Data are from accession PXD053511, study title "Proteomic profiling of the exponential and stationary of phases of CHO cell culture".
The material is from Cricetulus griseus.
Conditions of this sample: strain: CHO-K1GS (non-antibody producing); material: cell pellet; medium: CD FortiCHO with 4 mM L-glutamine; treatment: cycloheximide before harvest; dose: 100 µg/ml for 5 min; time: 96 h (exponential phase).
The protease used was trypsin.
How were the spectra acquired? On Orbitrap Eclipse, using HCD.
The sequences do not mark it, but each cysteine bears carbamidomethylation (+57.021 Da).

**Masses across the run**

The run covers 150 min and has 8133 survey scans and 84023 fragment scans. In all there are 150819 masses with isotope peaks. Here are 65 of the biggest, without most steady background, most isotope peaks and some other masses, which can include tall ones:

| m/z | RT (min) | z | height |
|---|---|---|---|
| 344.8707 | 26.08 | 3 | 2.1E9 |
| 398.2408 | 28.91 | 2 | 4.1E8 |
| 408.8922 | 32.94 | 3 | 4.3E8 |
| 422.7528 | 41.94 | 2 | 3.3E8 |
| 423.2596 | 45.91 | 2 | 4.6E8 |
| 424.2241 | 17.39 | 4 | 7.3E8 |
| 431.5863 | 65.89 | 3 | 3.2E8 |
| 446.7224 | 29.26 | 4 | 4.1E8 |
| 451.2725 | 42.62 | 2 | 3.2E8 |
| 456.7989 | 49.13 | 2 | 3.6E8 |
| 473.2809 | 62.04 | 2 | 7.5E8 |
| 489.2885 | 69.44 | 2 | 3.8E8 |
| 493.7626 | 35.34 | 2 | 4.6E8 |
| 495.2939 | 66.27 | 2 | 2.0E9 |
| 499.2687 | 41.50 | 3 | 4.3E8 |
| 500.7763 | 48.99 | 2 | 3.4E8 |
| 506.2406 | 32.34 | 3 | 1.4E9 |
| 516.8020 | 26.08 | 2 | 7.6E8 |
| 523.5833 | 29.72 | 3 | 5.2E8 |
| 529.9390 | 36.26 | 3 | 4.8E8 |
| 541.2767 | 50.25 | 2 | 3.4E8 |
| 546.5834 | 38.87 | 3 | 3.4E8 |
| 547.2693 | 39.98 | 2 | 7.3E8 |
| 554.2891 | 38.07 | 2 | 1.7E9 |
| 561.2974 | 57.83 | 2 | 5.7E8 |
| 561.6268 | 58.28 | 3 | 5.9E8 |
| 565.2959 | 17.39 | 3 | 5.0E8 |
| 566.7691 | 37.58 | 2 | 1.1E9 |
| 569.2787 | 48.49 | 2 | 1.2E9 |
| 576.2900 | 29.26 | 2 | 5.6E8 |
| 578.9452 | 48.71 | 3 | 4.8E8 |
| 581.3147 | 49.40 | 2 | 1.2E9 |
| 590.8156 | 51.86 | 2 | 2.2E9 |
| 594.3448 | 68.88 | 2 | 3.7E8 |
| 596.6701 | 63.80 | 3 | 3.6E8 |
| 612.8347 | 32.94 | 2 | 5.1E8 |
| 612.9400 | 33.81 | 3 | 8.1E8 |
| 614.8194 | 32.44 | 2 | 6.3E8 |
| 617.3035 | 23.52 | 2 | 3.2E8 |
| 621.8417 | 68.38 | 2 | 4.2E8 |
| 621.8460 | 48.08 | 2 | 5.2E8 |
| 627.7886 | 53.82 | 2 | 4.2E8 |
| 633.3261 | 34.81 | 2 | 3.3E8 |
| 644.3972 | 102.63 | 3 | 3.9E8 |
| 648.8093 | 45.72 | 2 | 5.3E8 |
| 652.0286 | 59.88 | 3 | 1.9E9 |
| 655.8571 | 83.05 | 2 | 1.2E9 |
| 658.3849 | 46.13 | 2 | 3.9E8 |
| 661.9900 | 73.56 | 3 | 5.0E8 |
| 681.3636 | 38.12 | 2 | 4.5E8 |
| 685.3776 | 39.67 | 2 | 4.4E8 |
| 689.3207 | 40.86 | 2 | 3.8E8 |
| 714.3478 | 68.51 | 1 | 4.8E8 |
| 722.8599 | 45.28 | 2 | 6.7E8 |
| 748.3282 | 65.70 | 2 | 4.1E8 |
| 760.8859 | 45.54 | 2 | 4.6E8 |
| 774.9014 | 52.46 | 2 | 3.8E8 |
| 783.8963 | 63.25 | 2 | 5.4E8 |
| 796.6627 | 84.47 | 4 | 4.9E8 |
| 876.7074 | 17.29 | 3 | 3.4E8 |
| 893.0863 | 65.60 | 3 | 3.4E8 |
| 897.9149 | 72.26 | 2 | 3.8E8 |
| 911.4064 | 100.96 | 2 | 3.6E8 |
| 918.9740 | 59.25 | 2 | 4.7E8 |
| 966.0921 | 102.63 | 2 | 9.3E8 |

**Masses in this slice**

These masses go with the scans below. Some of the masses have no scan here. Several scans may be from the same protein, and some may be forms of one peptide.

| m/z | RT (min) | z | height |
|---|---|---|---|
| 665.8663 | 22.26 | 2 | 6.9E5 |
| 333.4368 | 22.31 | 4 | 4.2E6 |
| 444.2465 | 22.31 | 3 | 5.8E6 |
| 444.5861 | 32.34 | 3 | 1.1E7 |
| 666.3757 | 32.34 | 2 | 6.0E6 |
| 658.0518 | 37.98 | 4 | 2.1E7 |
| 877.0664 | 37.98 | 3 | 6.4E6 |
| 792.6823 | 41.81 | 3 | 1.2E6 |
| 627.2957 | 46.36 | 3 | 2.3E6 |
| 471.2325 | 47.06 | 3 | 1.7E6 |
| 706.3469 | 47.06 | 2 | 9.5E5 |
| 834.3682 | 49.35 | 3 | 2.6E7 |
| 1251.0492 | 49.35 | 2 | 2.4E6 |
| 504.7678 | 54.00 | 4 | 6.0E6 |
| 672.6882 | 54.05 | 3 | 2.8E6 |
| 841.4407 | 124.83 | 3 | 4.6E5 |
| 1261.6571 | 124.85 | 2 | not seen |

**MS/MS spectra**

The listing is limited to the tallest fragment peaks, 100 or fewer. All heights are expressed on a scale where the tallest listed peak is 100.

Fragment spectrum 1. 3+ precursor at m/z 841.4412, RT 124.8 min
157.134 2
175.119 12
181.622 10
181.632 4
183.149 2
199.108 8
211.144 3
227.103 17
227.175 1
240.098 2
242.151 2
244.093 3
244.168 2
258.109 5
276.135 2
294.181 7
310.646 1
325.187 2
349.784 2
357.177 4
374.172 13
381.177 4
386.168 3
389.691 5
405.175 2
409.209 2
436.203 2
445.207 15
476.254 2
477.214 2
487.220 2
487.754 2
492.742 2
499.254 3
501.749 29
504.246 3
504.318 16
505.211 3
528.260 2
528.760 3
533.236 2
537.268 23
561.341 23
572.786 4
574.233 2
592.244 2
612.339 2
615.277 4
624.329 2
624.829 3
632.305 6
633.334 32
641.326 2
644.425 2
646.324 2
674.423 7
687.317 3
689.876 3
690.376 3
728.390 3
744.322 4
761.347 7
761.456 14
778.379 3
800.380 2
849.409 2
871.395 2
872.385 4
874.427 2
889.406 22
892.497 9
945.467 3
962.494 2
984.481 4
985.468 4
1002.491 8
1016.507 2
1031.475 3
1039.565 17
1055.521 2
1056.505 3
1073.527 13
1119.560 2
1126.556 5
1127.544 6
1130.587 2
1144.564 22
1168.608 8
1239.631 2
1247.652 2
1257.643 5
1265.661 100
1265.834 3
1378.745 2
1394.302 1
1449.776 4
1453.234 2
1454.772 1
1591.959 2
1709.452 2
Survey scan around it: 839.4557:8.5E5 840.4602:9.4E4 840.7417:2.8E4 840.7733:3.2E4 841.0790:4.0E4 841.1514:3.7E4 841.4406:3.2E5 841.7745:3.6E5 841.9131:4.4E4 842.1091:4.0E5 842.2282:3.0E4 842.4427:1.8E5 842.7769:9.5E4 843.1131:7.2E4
Matched peaks: 294.18 is y(2), 504.32 is y(4), 561.34 is y(5), 674.42 is y(6), 761.46 is y(7), 892.50 is y(8), 1039.57 is y(9), 1168.61 is y(10), 1265.66 is y(11), 633.33 is y(11)++, 1378.75 is y(12), 689.88 is y(12)++, 1449.78 is y(13), 244.09 is b(2), 357.18 is b(3), 504.25 is b(4), 632.31 is b(5), 761.35 is b(6), 889.41 is b(7), 1002.49 is b(8), 1073.53 is b(9), 1144.56 is b(10), 1257.64 is b(11), 1247.65 is y(11)-H2O, 624.33 is y(11)-H2O++, 487.22 is b(4)-NH3, 615.28 is b(5)-NH3, 744.32 is b(6)-NH3, 871.40 is b(7)-H2O, 872.39 is b(7)-NH3, 984.48 is b(8)-H2O, 985.47 is b(8)-NH3, 1055.52 is b(9)-H2O, 1056.51 is b(9)-NH3, 1126.56 is b(10)-H2O, 1127.54 is b(10)-NH3, 1239.63 is b(11)-H2O, 476.25 is a(4), 183.15 is int(IP-CO), 199.11 is int(PE-CO), 211.14 is int(IP), 227.10 is int(PE), 240.10 is int(QE-H2O), 242.15 is int(QL), 258.11 is int(QE), 276.14 is int(FQ), 374.17 is int(PEF), 386.17 is int(QEQ), 405.18 is int(FQE), 499.25 is int(QEQL), 505.21 is int(PEFM), 533.24 is int(FQEQ), 592.24 is int(PEFMS), 624.83 is y(11)-H2O++ M+1, 690.38 is y(12)++ M+1
Top candidate: QDIFQEQLAAIPEFMSLGPLFK
Probability: 0.99
Protein: Coatomer subunit gamma (Copg2, A0A9J7F3U9)
Further peaks fit a co-eluting peptide: LVETLVSLLVPLNPALATAALDCK (3+), giving 778.38 is y(7), 849.41 is y(8), 962.49 is y(9), 1130.59 is y(11), 1454.77 is y(14)

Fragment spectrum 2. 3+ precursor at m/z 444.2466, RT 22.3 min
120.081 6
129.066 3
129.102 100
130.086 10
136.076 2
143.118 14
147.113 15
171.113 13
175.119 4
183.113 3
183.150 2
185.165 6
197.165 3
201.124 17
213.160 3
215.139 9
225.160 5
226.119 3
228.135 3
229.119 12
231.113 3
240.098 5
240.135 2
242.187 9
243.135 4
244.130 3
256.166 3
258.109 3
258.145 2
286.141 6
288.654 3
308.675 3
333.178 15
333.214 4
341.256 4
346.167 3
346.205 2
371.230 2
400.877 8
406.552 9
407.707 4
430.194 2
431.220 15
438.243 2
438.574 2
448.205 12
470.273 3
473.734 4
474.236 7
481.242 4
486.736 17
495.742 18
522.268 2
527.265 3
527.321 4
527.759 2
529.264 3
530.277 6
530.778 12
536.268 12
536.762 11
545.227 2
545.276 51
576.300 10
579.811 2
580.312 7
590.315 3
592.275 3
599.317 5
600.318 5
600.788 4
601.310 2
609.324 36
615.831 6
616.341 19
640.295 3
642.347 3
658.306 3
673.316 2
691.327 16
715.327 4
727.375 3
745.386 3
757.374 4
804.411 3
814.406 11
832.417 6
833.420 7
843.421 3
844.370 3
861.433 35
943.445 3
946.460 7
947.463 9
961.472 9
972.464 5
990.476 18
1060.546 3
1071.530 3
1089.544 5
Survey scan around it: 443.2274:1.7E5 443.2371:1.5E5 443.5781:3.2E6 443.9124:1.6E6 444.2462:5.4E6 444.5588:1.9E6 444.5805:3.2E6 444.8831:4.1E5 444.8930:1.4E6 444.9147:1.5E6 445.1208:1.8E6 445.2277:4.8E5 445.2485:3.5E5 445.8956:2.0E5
Matched peaks: 147.11 is y(1), 333.18 is y(3), 448.21 is y(4), 576.30 is y(5), 288.65 is y(5)++, 691.33 is y(6), 346.17 is y(6)++, 804.41 is y(7), 861.43 is y(8), 431.22 is y(8)++, 990.48 is y(9), 495.74 is y(9)++, 1089.54 is y(10), 545.28 is y(10)++, 609.32 is y(11)++, 406.55 is y(11)+++, 242.19 is b(2), 341.26 is b(3), 527.32 is b(5), 129.10 is y(1)-H2O, 130.09 is y(1)-NH3, 258.15 is y(2)-H2O, 430.19 is y(4)-H2O, 673.32 is y(6)-H2O, 843.42 is y(8)-H2O, 972.46 is y(9)-H2O, 486.74 is y(9)-H2O++, 1071.53 is y(10)-H2O, 536.27 is y(10)-H2O++, 536.76 is y(10)-NH3++, 600.32 is y(11)-H2O++, 225.16 is b(2)-NH3, 438.24 is prec-H2O+++, 438.57 is prec-NH3+++, 143.12 is int(GL-CO), 171.11 is int(GL), 201.12 is int(VE-CO), 229.12 is int(VE), 244.13 is int(DK), 286.14 is int(VEG)
Top candidate: LKVEGLDKDGEK
Probability: 0.99
Protein: Alpha-2-macroglobulin receptor-associated protein (Lrpap1, A0A8C2MNG9)
Further peaks fit a co-eluting peptide: IEQFSQEHSVK (3+), giving 243.14 is b(2), 333.21 is y(3), 470.27 is y(4), 599.32 is y(5), 727.38 is y(6), 814.41 is y(7), 961.47 is y(8)

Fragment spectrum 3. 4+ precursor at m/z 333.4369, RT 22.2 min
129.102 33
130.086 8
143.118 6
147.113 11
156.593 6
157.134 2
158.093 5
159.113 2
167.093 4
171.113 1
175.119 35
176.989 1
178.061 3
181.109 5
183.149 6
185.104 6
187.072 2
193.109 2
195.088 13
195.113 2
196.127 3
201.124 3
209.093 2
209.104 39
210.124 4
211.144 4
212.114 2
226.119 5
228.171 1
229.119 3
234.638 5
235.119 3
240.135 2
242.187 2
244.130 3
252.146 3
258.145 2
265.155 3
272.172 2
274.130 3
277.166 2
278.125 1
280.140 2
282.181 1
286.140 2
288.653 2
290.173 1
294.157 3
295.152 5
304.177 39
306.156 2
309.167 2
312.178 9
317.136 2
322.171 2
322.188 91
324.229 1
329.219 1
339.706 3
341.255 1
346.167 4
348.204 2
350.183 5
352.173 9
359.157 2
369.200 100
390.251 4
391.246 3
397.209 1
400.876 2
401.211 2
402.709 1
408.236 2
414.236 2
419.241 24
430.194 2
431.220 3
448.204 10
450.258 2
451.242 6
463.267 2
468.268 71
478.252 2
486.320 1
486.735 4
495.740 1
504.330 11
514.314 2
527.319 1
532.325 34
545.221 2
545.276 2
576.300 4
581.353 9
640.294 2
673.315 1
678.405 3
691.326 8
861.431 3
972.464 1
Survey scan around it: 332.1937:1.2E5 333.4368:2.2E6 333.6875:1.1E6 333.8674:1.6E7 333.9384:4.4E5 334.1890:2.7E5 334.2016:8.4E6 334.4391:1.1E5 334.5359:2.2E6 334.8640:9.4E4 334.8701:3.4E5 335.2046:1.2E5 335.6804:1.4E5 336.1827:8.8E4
Same neutral mass as scan 2, in a different charge state and at about the same time. Shared peaks include scan 2's y(5), y(5)++, y(6), y(6)++, y(8), y(8)++, y(9)++ and y(10)++.
Matched peaks: 147.11 is y(1), 167.09 is y(3)++, 448.20 is y(4), 576.30 is y(5), 288.65 is y(5)++, 691.33 is y(6), 346.17 is y(6)++, 402.71 is y(7)++, 861.43 is y(8), 431.22 is y(8)++, 495.74 is y(9)++, 545.28 is y(10)++, 242.19 is b(2), 341.26 is b(3), 527.32 is b(5), 129.10 is y(1)-H2O, 130.09 is y(1)-NH3, 258.15 is y(2)-H2O, 430.19 is y(4)-H2O, 280.14 is y(5)-NH3++, 673.32 is y(6)-H2O, 972.46 is y(9)-H2O, 486.74 is y(9)-H2O++, 324.23 is b(3)-NH3
Top candidate: LKVEGLDKDGEK
Probability: 0.90
Protein: Alpha-2-macroglobulin receptor-associated protein (Lrpap1, A0A8C2MNG9)
Further peaks fit a co-eluting peptide: HALPLVGHR (3+), giving 175.12 is y(1), 209.10 is b(2), 312.18 is y(2), 322.19 is b(3), 369.20 is y(3), 419.24 is b(4), 468.27 is y(4), 532.33 is b(5), 581.35 is y(5), 678.41 is y(6)

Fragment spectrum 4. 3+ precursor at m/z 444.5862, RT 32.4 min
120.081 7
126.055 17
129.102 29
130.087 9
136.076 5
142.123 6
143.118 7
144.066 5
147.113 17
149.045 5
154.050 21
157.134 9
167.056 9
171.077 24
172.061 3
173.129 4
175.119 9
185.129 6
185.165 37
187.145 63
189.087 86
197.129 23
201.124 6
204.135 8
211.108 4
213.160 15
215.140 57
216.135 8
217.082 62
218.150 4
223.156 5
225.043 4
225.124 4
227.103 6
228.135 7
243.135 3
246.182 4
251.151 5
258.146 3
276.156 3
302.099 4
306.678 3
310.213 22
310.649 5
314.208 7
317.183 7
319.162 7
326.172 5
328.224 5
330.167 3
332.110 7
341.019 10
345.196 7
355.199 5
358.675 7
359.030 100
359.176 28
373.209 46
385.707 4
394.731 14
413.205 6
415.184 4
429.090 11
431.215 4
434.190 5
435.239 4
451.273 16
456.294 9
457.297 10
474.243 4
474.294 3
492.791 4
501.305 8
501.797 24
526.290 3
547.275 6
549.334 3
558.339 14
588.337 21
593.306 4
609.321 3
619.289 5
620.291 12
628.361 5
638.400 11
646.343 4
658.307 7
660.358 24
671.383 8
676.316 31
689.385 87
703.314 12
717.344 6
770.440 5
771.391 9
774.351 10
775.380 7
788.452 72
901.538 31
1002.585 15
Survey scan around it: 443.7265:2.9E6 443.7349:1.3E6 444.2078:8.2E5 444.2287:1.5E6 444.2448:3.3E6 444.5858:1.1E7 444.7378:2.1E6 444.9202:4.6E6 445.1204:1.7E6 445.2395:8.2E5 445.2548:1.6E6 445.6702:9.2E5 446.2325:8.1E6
Matched peaks: 147.11 is y(1), 276.16 is y(2), 373.21 is y(3), 501.31 is y(4), 588.34 is y(5), 689.39 is y(6), 345.20 is y(6)++, 788.45 is y(7), 394.73 is y(7)++, 901.54 is y(8), 451.27 is y(8)++, 1002.59 is y(9), 501.80 is y(9)++, 558.34 is y(10)++, 217.08 is b(2), 330.17 is b(3), 431.22 is b(4), 129.10 is y(1)-H2O, 130.09 is y(1)-NH3, 258.15 is y(2)-H2O, 355.20 is y(3)-H2O, 770.44 is y(7)-H2O, 492.79 is y(9)-H2O++, 549.33 is y(10)-H2O++, 413.21 is b(4)-H2O, 526.29 is b(5)-H2O, 189.09 is a(2), 173.13 is int(VT-CO), 185.17 is int(LV-CO), 187.15 is int(IT-CO), 197.13 is int(IT-H2O), 201.12 is int(VT), 213.16 is int(LV), 215.14 is int(IT), 216.14 is int(SK), 225.12 is int(EI-H2O), 227.10 is int(PE), 243.14 is int(EI), 310.21 is int(ITL-H2O), 314.21 is int(TLV), 317.18 is int(TSK), 328.22 is int(ITL)
Top candidate: SEITLVTSKPEK
Probability: 0.99
Protein: Coatomer subunit gamma (Copg2, A0A9J7F3U9)

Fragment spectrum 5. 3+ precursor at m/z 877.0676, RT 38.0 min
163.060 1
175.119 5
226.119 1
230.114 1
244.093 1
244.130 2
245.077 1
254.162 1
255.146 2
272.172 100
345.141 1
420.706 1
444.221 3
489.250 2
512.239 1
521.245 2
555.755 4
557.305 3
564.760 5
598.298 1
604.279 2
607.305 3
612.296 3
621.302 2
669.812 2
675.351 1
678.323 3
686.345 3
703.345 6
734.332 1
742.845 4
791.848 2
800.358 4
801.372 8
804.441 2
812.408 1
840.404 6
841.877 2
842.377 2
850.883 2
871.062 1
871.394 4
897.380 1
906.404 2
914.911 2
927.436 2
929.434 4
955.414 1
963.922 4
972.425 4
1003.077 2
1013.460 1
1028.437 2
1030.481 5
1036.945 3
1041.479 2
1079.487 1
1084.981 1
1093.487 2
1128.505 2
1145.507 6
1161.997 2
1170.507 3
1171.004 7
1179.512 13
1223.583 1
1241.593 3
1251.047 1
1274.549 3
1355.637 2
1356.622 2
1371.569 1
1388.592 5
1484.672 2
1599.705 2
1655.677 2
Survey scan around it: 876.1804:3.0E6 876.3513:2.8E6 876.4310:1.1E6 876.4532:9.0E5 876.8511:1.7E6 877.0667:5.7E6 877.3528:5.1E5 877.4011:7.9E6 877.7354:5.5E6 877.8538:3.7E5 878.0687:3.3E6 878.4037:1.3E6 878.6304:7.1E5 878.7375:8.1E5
Matched peaks: 175.12 is y(1), 272.17 is y(2), 444.22 is y(4), 557.31 is y(5), 686.35 is y(6), 801.37 is y(7), 929.43 is y(8), 1030.48 is y(9), 1145.51 is y(10), 1274.55 is y(11), 1388.59 is y(12), 963.92 is y(17)++, 1013.46 is y(18)++, 1251.05 is y(22)++, 244.13 is b(2), 604.28 is b(5), 703.35 is b(6), 840.40 is b(7), 420.71 is b(7)++, 927.44 is b(8), 1041.48 is b(9), 521.25 is b(9)++, 1128.51 is b(10), 564.76 is b(10)++, 1241.59 is b(11), 621.30 is b(11)++, 1355.64 is b(12), 678.32 is b(12)++, 1484.67 is b(13), 742.85 is b(13)++, 1599.71 is b(14), 800.36 is b(14)++, 850.88 is b(15)++, 914.91 is b(16)++, 972.43 is b(17)++, 1036.95 is b(18)++, 1093.49 is b(19)++, 1179.51 is b(21)++, 254.16 is y(2)-H2O, 255.15 is y(2)-NH3, 1371.57 is y(12)-NH3, 955.41 is y(17)-NH3++, 226.12 is b(2)-H2O, 512.24 is b(9)-H2O++, 555.76 is b(10)-H2O++, 1223.58 is b(11)-H2O, 612.30 is b(11)-H2O++, 669.81 is b(12)-NH3++, 734.33 is b(13)-NH3++, 791.85 is b(14)-NH3++, 841.88 is b(15)-H2O++, 906.40 is b(16)-NH3++, 1028.44 is b(18)-NH3++, 1084.98 is b(19)-NH3++, 1170.51 is b(21)-H2O++, 1171.00 is b(21)-NH3++, 675.35 is a(6), 812.41 is a(7), 871.06 is prec-H2O+++, 871.39 is prec-NH3+++, 230.11 is int(TQ), 244.09 is int(NE), 245.08 is int(ED), 345.14 is int(DTQ), 842.38 is b(15)-H2O++ M+1
Top candidate: KDTQMVHSNSLNEDTQDELGDPR
Probability: 0.99
Protein: Alpha-2-macroglobulin receptor-associated protein (Lrpap1, A0A8C2MNG9)

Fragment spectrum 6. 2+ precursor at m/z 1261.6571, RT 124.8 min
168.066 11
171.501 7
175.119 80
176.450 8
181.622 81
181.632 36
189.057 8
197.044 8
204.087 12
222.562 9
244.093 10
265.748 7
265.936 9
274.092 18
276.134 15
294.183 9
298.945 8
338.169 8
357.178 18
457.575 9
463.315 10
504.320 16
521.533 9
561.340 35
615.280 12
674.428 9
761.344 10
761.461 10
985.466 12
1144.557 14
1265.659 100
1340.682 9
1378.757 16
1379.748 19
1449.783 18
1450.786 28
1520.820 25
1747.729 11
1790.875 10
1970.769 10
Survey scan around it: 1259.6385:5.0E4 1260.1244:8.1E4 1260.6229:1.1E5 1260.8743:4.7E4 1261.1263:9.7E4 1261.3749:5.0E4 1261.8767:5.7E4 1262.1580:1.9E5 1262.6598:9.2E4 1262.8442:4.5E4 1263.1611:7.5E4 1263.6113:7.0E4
Same neutral mass as scan 1, at another charge and at about the same time. Recurring here: scan 1's y(2), y(4), y(5), y(6), y(7), y(11), y(12) and y(13).
Matched peaks: 294.18 is y(2), 504.32 is y(4), 561.34 is y(5), 674.43 is y(6), 761.46 is y(7), 1265.66 is y(11), 1378.76 is y(12), 1449.78 is y(13), 1520.82 is y(14), 244.09 is b(2), 357.18 is b(3), 761.34 is b(6), 1144.56 is b(10), 615.28 is b(5)-NH3, 985.47 is b(8)-NH3, 276.13 is int(FQ), 1379.75 is y(12) M+1, 1450.79 is y(13) M+1
Top candidate: QDIFQEQLAAIPEFMSLGPLFK
Probability: 0.99
Protein: Coatomer subunit gamma (Copg2, A0A9J7F3U9)

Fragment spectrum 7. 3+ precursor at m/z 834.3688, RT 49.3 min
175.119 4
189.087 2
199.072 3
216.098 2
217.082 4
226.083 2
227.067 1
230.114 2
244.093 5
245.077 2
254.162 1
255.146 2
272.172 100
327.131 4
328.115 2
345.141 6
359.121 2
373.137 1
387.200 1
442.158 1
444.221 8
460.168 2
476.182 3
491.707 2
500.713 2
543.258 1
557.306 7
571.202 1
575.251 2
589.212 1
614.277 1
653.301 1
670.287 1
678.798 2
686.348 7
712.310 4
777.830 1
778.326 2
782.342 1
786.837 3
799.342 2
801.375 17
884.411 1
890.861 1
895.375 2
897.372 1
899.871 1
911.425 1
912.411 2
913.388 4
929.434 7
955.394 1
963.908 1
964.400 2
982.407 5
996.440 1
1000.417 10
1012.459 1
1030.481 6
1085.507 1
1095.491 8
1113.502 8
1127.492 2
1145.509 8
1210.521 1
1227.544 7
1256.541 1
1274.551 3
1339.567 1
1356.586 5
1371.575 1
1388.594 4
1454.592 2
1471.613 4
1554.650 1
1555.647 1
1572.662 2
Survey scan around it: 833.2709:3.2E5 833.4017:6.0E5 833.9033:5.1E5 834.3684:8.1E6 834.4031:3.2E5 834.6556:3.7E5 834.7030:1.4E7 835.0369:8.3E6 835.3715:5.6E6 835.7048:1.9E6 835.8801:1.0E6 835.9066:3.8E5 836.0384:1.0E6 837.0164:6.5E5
Relative to scan 5, the neutral mass is about 128.10 Da lighter. The peaks in common include scan 5's y(5), y(6), y(7), y(8), y(9), y(10), y(11) and y(12). Shifted by that mass: scan 5's b(5) to 476.18 (b(4) here), b(6) to 575.25 (b(5) here), b(7) to 712.31 (b(6) here), b(8) to 799.34 (b(7) here), b(9) to 913.39 (b(8) here).
Matched peaks: 175.12 is y(1), 272.17 is y(2), 387.20 is y(3), 444.22 is y(4), 557.31 is y(5), 686.35 is y(6), 801.38 is y(7), 929.43 is y(8), 1030.48 is y(9), 1145.51 is y(10), 1274.55 is y(11), 1388.59 is y(12), 217.08 is b(2), 345.14 is b(3), 476.18 is b(4), 575.25 is b(5), 712.31 is b(6), 799.34 is b(7), 913.39 is b(8), 1000.42 is b(9), 500.71 is b(9)++, 1113.50 is b(10), 1227.54 is b(11), 614.28 is b(11)++, 1356.59 is b(12), 678.80 is b(12)++, 1471.61 is b(13), 1572.66 is b(14), 786.84 is b(14)++, 254.16 is y(2)-H2O, 255.15 is y(2)-NH3, 911.43 is y(8)-H2O, 912.41 is y(8)-NH3, 1127.49 is y(10)-H2O, 1256.54 is y(11)-H2O, 1371.58 is y(12)-NH3, 199.07 is b(2)-H2O, 327.13 is b(3)-H2O, 328.12 is b(3)-NH3, 895.38 is b(8)-H2O, 982.41 is b(9)-H2O, 491.71 is b(9)-H2O++, 1095.49 is b(10)-H2O, 1210.52 is b(11)-NH3, 1339.57 is b(12)-NH3, 670.29 is b(12)-NH3++, 1454.59 is b(13)-NH3, 1554.65 is b(14)-H2O, 1555.65 is b(14)-NH3, 777.83 is b(14)-H2O++, 778.33 is b(14)-NH3++, 899.87 is b(16)-NH3++, 189.09 is a(2), 1085.51 is a(10), 216.10 is int(NE-CO), 226.08 is int(NE-H2O), 227.07 is int(ED-H2O), 230.11 is int(TQ), 244.09 is int(NE), 245.08 is int(ED), 359.12 is int(NED), 373.14 is int(QDE), 460.17 is int(NEDT)
Top candidate: DTQMVHSNSLNEDTQDELGDPR
Probability: 0.99
Protein: Alpha-2-macroglobulin receptor-associated protein (Lrpap1, A0A8C2MNG9)

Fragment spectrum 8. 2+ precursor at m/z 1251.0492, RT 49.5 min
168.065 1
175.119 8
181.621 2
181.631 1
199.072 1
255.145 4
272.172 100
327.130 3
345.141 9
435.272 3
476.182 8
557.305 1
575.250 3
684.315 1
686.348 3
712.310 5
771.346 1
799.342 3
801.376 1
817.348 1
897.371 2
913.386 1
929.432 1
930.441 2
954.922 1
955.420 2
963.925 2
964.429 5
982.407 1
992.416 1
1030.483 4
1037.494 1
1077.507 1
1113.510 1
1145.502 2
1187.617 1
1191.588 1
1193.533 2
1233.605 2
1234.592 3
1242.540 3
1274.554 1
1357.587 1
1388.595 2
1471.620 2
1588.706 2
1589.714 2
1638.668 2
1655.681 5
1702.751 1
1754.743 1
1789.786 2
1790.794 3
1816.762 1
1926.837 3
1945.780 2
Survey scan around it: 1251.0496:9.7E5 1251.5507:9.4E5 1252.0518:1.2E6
The same neutral mass as scan 7, at another charge and at about the same time. The peaks in common include that scan's y(5), y(6), y(7), y(8), y(9), y(10), y(11) and y(12).
Matched peaks: 175.12 is y(1), 272.17 is y(2), 557.31 is y(5), 686.35 is y(6), 801.38 is y(7), 929.43 is y(8), 1030.48 is y(9), 1145.50 is y(10), 1274.55 is y(11), 1388.60 is y(12), 1588.71 is y(14), 1702.75 is y(15), 1789.79 is y(16), 1926.84 is y(17), 963.93 is y(17)++, 1193.53 is y(21)++, 345.14 is b(3), 476.18 is b(4), 575.25 is b(5), 712.31 is b(6), 799.34 is b(7), 913.39 is b(8), 1113.51 is b(10), 1471.62 is b(13), 255.15 is y(2)-NH3, 954.92 is y(17)-H2O++, 955.42 is y(17)-NH3++, 199.07 is b(2)-H2O, 327.13 is b(3)-H2O, 982.41 is b(9)-H2O, 684.32 is a(6), 771.35 is a(7), 1242.54 is prec-NH3++, 964.43 is y(17)++ M+1, 1589.71 is y(14) M+1, 1790.79 is y(16) M+1
Top candidate: DTQMVHSNSLNEDTQDELGDPR
Probability: 0.99
Protein: Alpha-2-macroglobulin receptor-associated protein (Lrpap1, A0A8C2MNG9)

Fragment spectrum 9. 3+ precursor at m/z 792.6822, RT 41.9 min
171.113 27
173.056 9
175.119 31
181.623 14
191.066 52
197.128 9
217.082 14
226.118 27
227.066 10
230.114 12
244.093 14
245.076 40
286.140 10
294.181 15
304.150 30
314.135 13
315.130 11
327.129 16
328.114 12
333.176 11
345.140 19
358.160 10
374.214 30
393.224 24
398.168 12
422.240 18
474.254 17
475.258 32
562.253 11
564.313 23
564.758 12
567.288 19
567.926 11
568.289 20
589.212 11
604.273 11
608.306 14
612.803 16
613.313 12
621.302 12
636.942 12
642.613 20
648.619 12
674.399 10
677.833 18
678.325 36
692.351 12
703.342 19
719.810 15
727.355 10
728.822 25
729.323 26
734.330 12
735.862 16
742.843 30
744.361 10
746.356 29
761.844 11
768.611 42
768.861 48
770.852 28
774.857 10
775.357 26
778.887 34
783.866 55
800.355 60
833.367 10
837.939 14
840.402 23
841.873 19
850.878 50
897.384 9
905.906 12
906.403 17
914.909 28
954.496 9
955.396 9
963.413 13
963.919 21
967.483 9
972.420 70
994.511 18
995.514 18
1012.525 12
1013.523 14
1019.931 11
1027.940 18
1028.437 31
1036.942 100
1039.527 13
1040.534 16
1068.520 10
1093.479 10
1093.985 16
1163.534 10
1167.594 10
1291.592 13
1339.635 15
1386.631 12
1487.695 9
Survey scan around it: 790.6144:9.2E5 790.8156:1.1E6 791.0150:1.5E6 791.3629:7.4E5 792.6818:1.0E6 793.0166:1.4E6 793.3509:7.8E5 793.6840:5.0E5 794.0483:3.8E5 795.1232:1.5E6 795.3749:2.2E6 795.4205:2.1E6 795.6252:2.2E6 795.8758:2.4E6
Against scan 5, this peptide measures about 253.16 Da lighter. Shared peaks include scan 5's b(12)++, b(13)++, b(14)++, b(15)++, b(16)++, b(17)++, b(18)++ and b(19)++. Shifted by that mass: scan 5's y(4) to 191.07 (y(2) here), y(5) to 304.15 (y(3) here).
Matched peaks: 191.07 is y(2), 304.15 is y(3), 604.27 is b(5), 703.34 is b(6), 840.40 is b(7), 564.76 is b(10)++, 621.30 is b(11)++, 678.33 is b(12)++, 742.84 is b(13)++, 800.36 is b(14)++, 850.88 is b(15)++, 914.91 is b(16)++, 972.42 is b(17)++, 1036.94 is b(18)++, 1093.48 is b(19)++, 173.06 is y(2)-H2O, 286.14 is y(3)-H2O, 226.12 is b(2)-H2O, 734.33 is b(13)-NH3++, 841.87 is b(15)-H2O++, 905.91 is b(16)-H2O++, 906.40 is b(16)-NH3++, 963.41 is b(17)-H2O++, 1027.94 is b(18)-H2O++, 1028.44 is b(18)-NH3++, 327.13 is int(DTQ-H2O), 345.14 is int(DTQ), 358.16 is int(DEL), 963.92 is b(17)-H2O++ M+1, 1093.99 is b(19)++ M+1
Top candidate: KDTQMVHSNSLNEDTQDELGD
Probability: 0.99
Protein: Alpha-2-macroglobulin receptor-associated protein (Lrpap1, A0A8C2MNG9)

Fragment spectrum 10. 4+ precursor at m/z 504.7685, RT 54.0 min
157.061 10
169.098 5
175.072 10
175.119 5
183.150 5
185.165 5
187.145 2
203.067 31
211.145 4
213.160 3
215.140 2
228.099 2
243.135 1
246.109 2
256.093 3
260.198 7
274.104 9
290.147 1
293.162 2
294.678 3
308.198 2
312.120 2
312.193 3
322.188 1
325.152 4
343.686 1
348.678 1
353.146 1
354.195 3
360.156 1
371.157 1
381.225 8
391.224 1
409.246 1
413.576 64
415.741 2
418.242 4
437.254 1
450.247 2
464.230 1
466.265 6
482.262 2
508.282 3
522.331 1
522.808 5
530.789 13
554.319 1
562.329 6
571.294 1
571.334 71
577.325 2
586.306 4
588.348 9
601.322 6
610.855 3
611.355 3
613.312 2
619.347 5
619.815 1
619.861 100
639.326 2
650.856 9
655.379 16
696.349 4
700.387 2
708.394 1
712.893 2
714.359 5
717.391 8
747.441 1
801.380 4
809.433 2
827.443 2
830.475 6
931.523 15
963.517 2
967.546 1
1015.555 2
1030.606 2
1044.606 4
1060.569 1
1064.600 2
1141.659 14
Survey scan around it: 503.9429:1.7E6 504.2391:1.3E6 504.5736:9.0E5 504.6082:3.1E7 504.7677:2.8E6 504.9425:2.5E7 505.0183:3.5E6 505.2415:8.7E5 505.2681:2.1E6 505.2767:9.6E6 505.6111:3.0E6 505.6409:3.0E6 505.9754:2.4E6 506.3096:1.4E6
Matched peaks: 260.20 is y(2), 619.35 is y(5), 747.44 is y(6), 963.52 is y(8), 482.26 is y(8)++, 1060.57 is y(9), 530.79 is y(9)++, 354.20 is y(9)+++, 322.19 is b(3), 450.25 is b(4), 613.31 is b(5), 714.36 is b(6), 827.44 is b(7), 586.31 is y(10)-H2O++, 696.35 is b(6)-H2O, 348.68 is b(6)-H2O++, 809.43 is b(7)-H2O
Top candidate: ALHQYTLEPSEKPFDLK
Probability: 0.90
Protein: Coatomer subunit gamma (Copg2, A0A9J7F3U9)

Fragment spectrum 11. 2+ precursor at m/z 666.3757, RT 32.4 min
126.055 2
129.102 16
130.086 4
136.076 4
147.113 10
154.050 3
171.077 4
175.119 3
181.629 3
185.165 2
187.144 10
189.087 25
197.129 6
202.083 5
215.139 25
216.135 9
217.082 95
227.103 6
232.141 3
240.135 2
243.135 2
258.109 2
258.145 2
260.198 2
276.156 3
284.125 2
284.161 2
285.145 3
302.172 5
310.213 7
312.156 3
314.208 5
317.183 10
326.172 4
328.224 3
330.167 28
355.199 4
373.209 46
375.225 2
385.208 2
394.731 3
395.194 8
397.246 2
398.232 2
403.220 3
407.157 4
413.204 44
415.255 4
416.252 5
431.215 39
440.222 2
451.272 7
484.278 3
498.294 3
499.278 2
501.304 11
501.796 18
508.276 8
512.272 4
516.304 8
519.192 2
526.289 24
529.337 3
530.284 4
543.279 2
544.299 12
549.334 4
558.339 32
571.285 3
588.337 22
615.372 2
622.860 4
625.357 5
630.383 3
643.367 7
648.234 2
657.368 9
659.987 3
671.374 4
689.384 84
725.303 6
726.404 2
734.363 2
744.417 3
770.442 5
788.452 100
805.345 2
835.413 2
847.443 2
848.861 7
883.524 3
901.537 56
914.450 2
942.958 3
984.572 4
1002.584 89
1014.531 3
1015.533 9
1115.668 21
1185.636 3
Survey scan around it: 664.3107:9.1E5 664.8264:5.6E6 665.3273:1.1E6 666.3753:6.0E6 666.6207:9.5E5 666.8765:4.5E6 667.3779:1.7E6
The same neutral mass as scan 4, at another charge and at about the same time. Recurring here: that scan's y(6), y(7), y(7)++, y(8), y(8)++, y(9), y(9)++ and y(10)++.
Matched peaks: 147.11 is y(1), 276.16 is y(2), 373.21 is y(3), 501.30 is y(4), 588.34 is y(5), 689.38 is y(6), 788.45 is y(7), 394.73 is y(7)++, 901.54 is y(8), 451.27 is y(8)++, 1002.58 is y(9), 501.80 is y(9)++, 1115.67 is y(10), 558.34 is y(10)++, 622.86 is y(11)++, 217.08 is b(2), 330.17 is b(3), 431.22 is b(4), 544.30 is b(5), 643.37 is b(6), 744.42 is b(7), 1185.64 is b(11), 129.10 is y(1)-H2O, 130.09 is y(1)-NH3, 258.15 is y(2)-H2O, 355.20 is y(3)-H2O, 484.28 is y(4)-NH3, 671.37 is y(6)-H2O, 770.44 is y(7)-H2O, 883.52 is y(8)-H2O, 984.57 is y(9)-H2O, 549.33 is y(10)-H2O++, 312.16 is b(3)-H2O, 413.20 is b(4)-H2O, 526.29 is b(5)-H2O, 625.36 is b(6)-H2O, 726.40 is b(7)-H2O, 189.09 is a(2), 302.17 is a(3), 403.22 is a(4), 516.30 is a(5), 615.37 is a(6), 657.37 is prec-H2O++, 187.14 is int(IT-CO), 197.13 is int(IT-H2O), 215.14 is int(IT), 216.14 is int(SK), 227.10 is int(PE), 243.14 is int(EI), 310.21 is int(ITL-H2O), 314.21 is int(TLV), 317.18 is int(TSK), 328.22 is int(ITL), 415.26 is int(TLVT), 416.25 is int(VTSK)
Top candidate: SEITLVTSKPEK
Probability: 0.99
Protein: Coatomer subunit gamma (Copg2, A0A9J7F3U9)

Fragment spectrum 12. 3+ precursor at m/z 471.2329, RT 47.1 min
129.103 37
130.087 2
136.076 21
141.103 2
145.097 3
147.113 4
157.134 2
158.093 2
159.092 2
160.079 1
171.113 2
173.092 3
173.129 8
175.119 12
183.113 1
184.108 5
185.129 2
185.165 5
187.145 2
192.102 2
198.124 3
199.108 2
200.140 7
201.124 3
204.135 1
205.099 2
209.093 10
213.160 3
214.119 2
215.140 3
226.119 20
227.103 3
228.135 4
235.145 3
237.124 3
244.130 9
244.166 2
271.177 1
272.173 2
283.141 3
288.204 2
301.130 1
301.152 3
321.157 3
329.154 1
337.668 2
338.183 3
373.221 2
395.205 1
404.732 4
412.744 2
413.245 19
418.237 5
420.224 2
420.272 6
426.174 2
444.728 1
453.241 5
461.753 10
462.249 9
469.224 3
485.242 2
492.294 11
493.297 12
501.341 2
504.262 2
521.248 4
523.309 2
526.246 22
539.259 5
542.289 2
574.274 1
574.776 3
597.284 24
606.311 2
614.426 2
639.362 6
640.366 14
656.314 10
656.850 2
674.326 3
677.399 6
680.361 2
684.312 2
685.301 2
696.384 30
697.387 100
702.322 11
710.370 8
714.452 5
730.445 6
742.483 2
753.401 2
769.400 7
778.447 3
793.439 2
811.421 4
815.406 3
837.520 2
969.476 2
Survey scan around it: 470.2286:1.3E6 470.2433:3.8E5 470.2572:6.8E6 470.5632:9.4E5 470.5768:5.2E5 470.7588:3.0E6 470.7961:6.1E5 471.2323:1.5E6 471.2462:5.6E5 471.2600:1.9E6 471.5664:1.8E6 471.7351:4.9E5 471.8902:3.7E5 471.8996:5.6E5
Matched peaks: 175.12 is y(1), 338.18 is y(2), 469.22 is y(3), 526.25 is y(4), 597.28 is y(5), 710.37 is y(6), 426.17 is b(4), 539.26 is b(5), 702.32 is b(6), 815.41 is b(7), 158.09 is y(1)-NH3, 321.16 is y(2)-NH3, 521.25 is b(5)-H2O, 684.31 is b(6)-H2O, 685.30 is b(6)-NH3, 674.33 is a(6), 136.08 is Y immonium
Top candidate: NSHSLYLAGMYR
Probability: 0.99
Protein: Coatomer subunit gamma (Copg2, A0A9J7F3U9)

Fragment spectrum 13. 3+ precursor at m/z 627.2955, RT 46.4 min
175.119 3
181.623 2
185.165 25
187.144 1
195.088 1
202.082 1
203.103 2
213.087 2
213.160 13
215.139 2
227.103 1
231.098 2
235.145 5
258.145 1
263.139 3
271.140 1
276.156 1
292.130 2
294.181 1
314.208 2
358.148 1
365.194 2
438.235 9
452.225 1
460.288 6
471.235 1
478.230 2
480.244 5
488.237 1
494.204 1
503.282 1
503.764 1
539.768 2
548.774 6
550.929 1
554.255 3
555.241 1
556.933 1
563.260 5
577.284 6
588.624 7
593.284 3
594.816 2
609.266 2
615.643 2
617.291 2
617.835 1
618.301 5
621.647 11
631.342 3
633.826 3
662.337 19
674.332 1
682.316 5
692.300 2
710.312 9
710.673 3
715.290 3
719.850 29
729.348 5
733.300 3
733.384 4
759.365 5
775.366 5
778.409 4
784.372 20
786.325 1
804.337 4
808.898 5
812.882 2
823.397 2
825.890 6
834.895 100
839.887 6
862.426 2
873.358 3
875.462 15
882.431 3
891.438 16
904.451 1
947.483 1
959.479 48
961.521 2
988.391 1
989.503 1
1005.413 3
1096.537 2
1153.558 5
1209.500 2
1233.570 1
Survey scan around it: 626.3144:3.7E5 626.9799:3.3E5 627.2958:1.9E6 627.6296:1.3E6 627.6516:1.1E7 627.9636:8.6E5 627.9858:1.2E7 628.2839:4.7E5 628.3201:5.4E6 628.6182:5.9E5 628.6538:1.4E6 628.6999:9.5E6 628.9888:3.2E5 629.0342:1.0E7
Matched peaks: 276.16 is y(2), 503.28 is y(4), 631.34 is y(5), 778.41 is y(6), 875.46 is y(7), 438.24 is y(7)++, 989.50 is y(8), 733.30 is b(7), 804.34 is b(8), 1005.41 is b(10), 258.15 is y(2)-H2O, 227.10 is b(2)-NH3, 715.29 is b(7)-H2O, 358.15 is b(7)-H2O++, 786.33 is b(8)-H2O, 873.36 is b(9)-H2O, 988.39 is b(10)-NH3, 494.20 is b(10)-H2O++
Top candidate: KDEESGSASNPFQNLEK
Probability: 0.90
Protein: a variant or close relative of Coatomer subunit gamma (Copg2, A0A9J7F3U9)
Further peaks fit a co-eluting peptide: VLTEDGLGHPETGDAITR (3+), giving 175.12 is y(1), 213.16 is b(2), 314.21 is b(3), 460.29 is y(4), 733.38 is y(7), 862.43 is y(8), 959.48 is y(9), 1096.54 is y(10), 1153.56 is y(11)

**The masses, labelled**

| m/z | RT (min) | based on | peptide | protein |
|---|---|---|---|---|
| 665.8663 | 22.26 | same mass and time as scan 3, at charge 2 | LKVEGLDKDGEK | Lrpap1 |
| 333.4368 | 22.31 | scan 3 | LKVEGLDKDGEK | Lrpap1 |
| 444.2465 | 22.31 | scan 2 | LKVEGLDKDGEK | Lrpap1 |
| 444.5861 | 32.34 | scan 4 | SEITLVTSKPEK | Copg2 |
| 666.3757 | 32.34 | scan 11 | SEITLVTSKPEK | Copg2 |
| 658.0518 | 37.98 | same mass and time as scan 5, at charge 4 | KDTQMVHSNSLNEDTQDELGDPR | Lrpap1 |
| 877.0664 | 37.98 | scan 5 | KDTQMVHSNSLNEDTQDELGDPR | Lrpap1 |
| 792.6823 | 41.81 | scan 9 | KDTQMVHSNSLNEDTQDELGD | Lrpap1 |
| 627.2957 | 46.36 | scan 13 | KDEESGSASNPFQNLEK | a variant or close relative of Copg2 |
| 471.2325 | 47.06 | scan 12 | NSHSLYLAGMYR | Copg2 |
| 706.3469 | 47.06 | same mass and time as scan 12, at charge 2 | NSHSLYLAGMYR | Copg2 |
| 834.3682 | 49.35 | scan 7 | DTQMVHSNSLNEDTQDELGDPR | Lrpap1 |
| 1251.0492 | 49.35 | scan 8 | DTQMVHSNSLNEDTQDELGDPR | Lrpap1 |
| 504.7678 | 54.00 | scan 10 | ALHQYTLEPSEKPFDLK | Copg2 |
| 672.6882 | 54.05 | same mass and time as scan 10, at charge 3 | ALHQYTLEPSEKPFDLK | Copg2 |
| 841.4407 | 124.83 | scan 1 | QDIFQEQLAAIPEFMSLGPLFK | Copg2 |
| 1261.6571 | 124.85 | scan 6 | QDIFQEQLAAIPEFMSLGPLFK | Copg2 |

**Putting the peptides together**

- Scans 1, 4, 6, 10, 11, 12 and 13: 5 peptides of Coatomer subunit gamma (Copg2, A0A9J7F3U9) or of its close relatives.
- Scans 2, 3, 5, 7, 8 and 9: 4 peptides of Alpha-2-macroglobulin receptor-associated protein (Lrpap1, A0A8C2MNG9). These scans cover residues 99-110 and 131-153 of its 360 residues.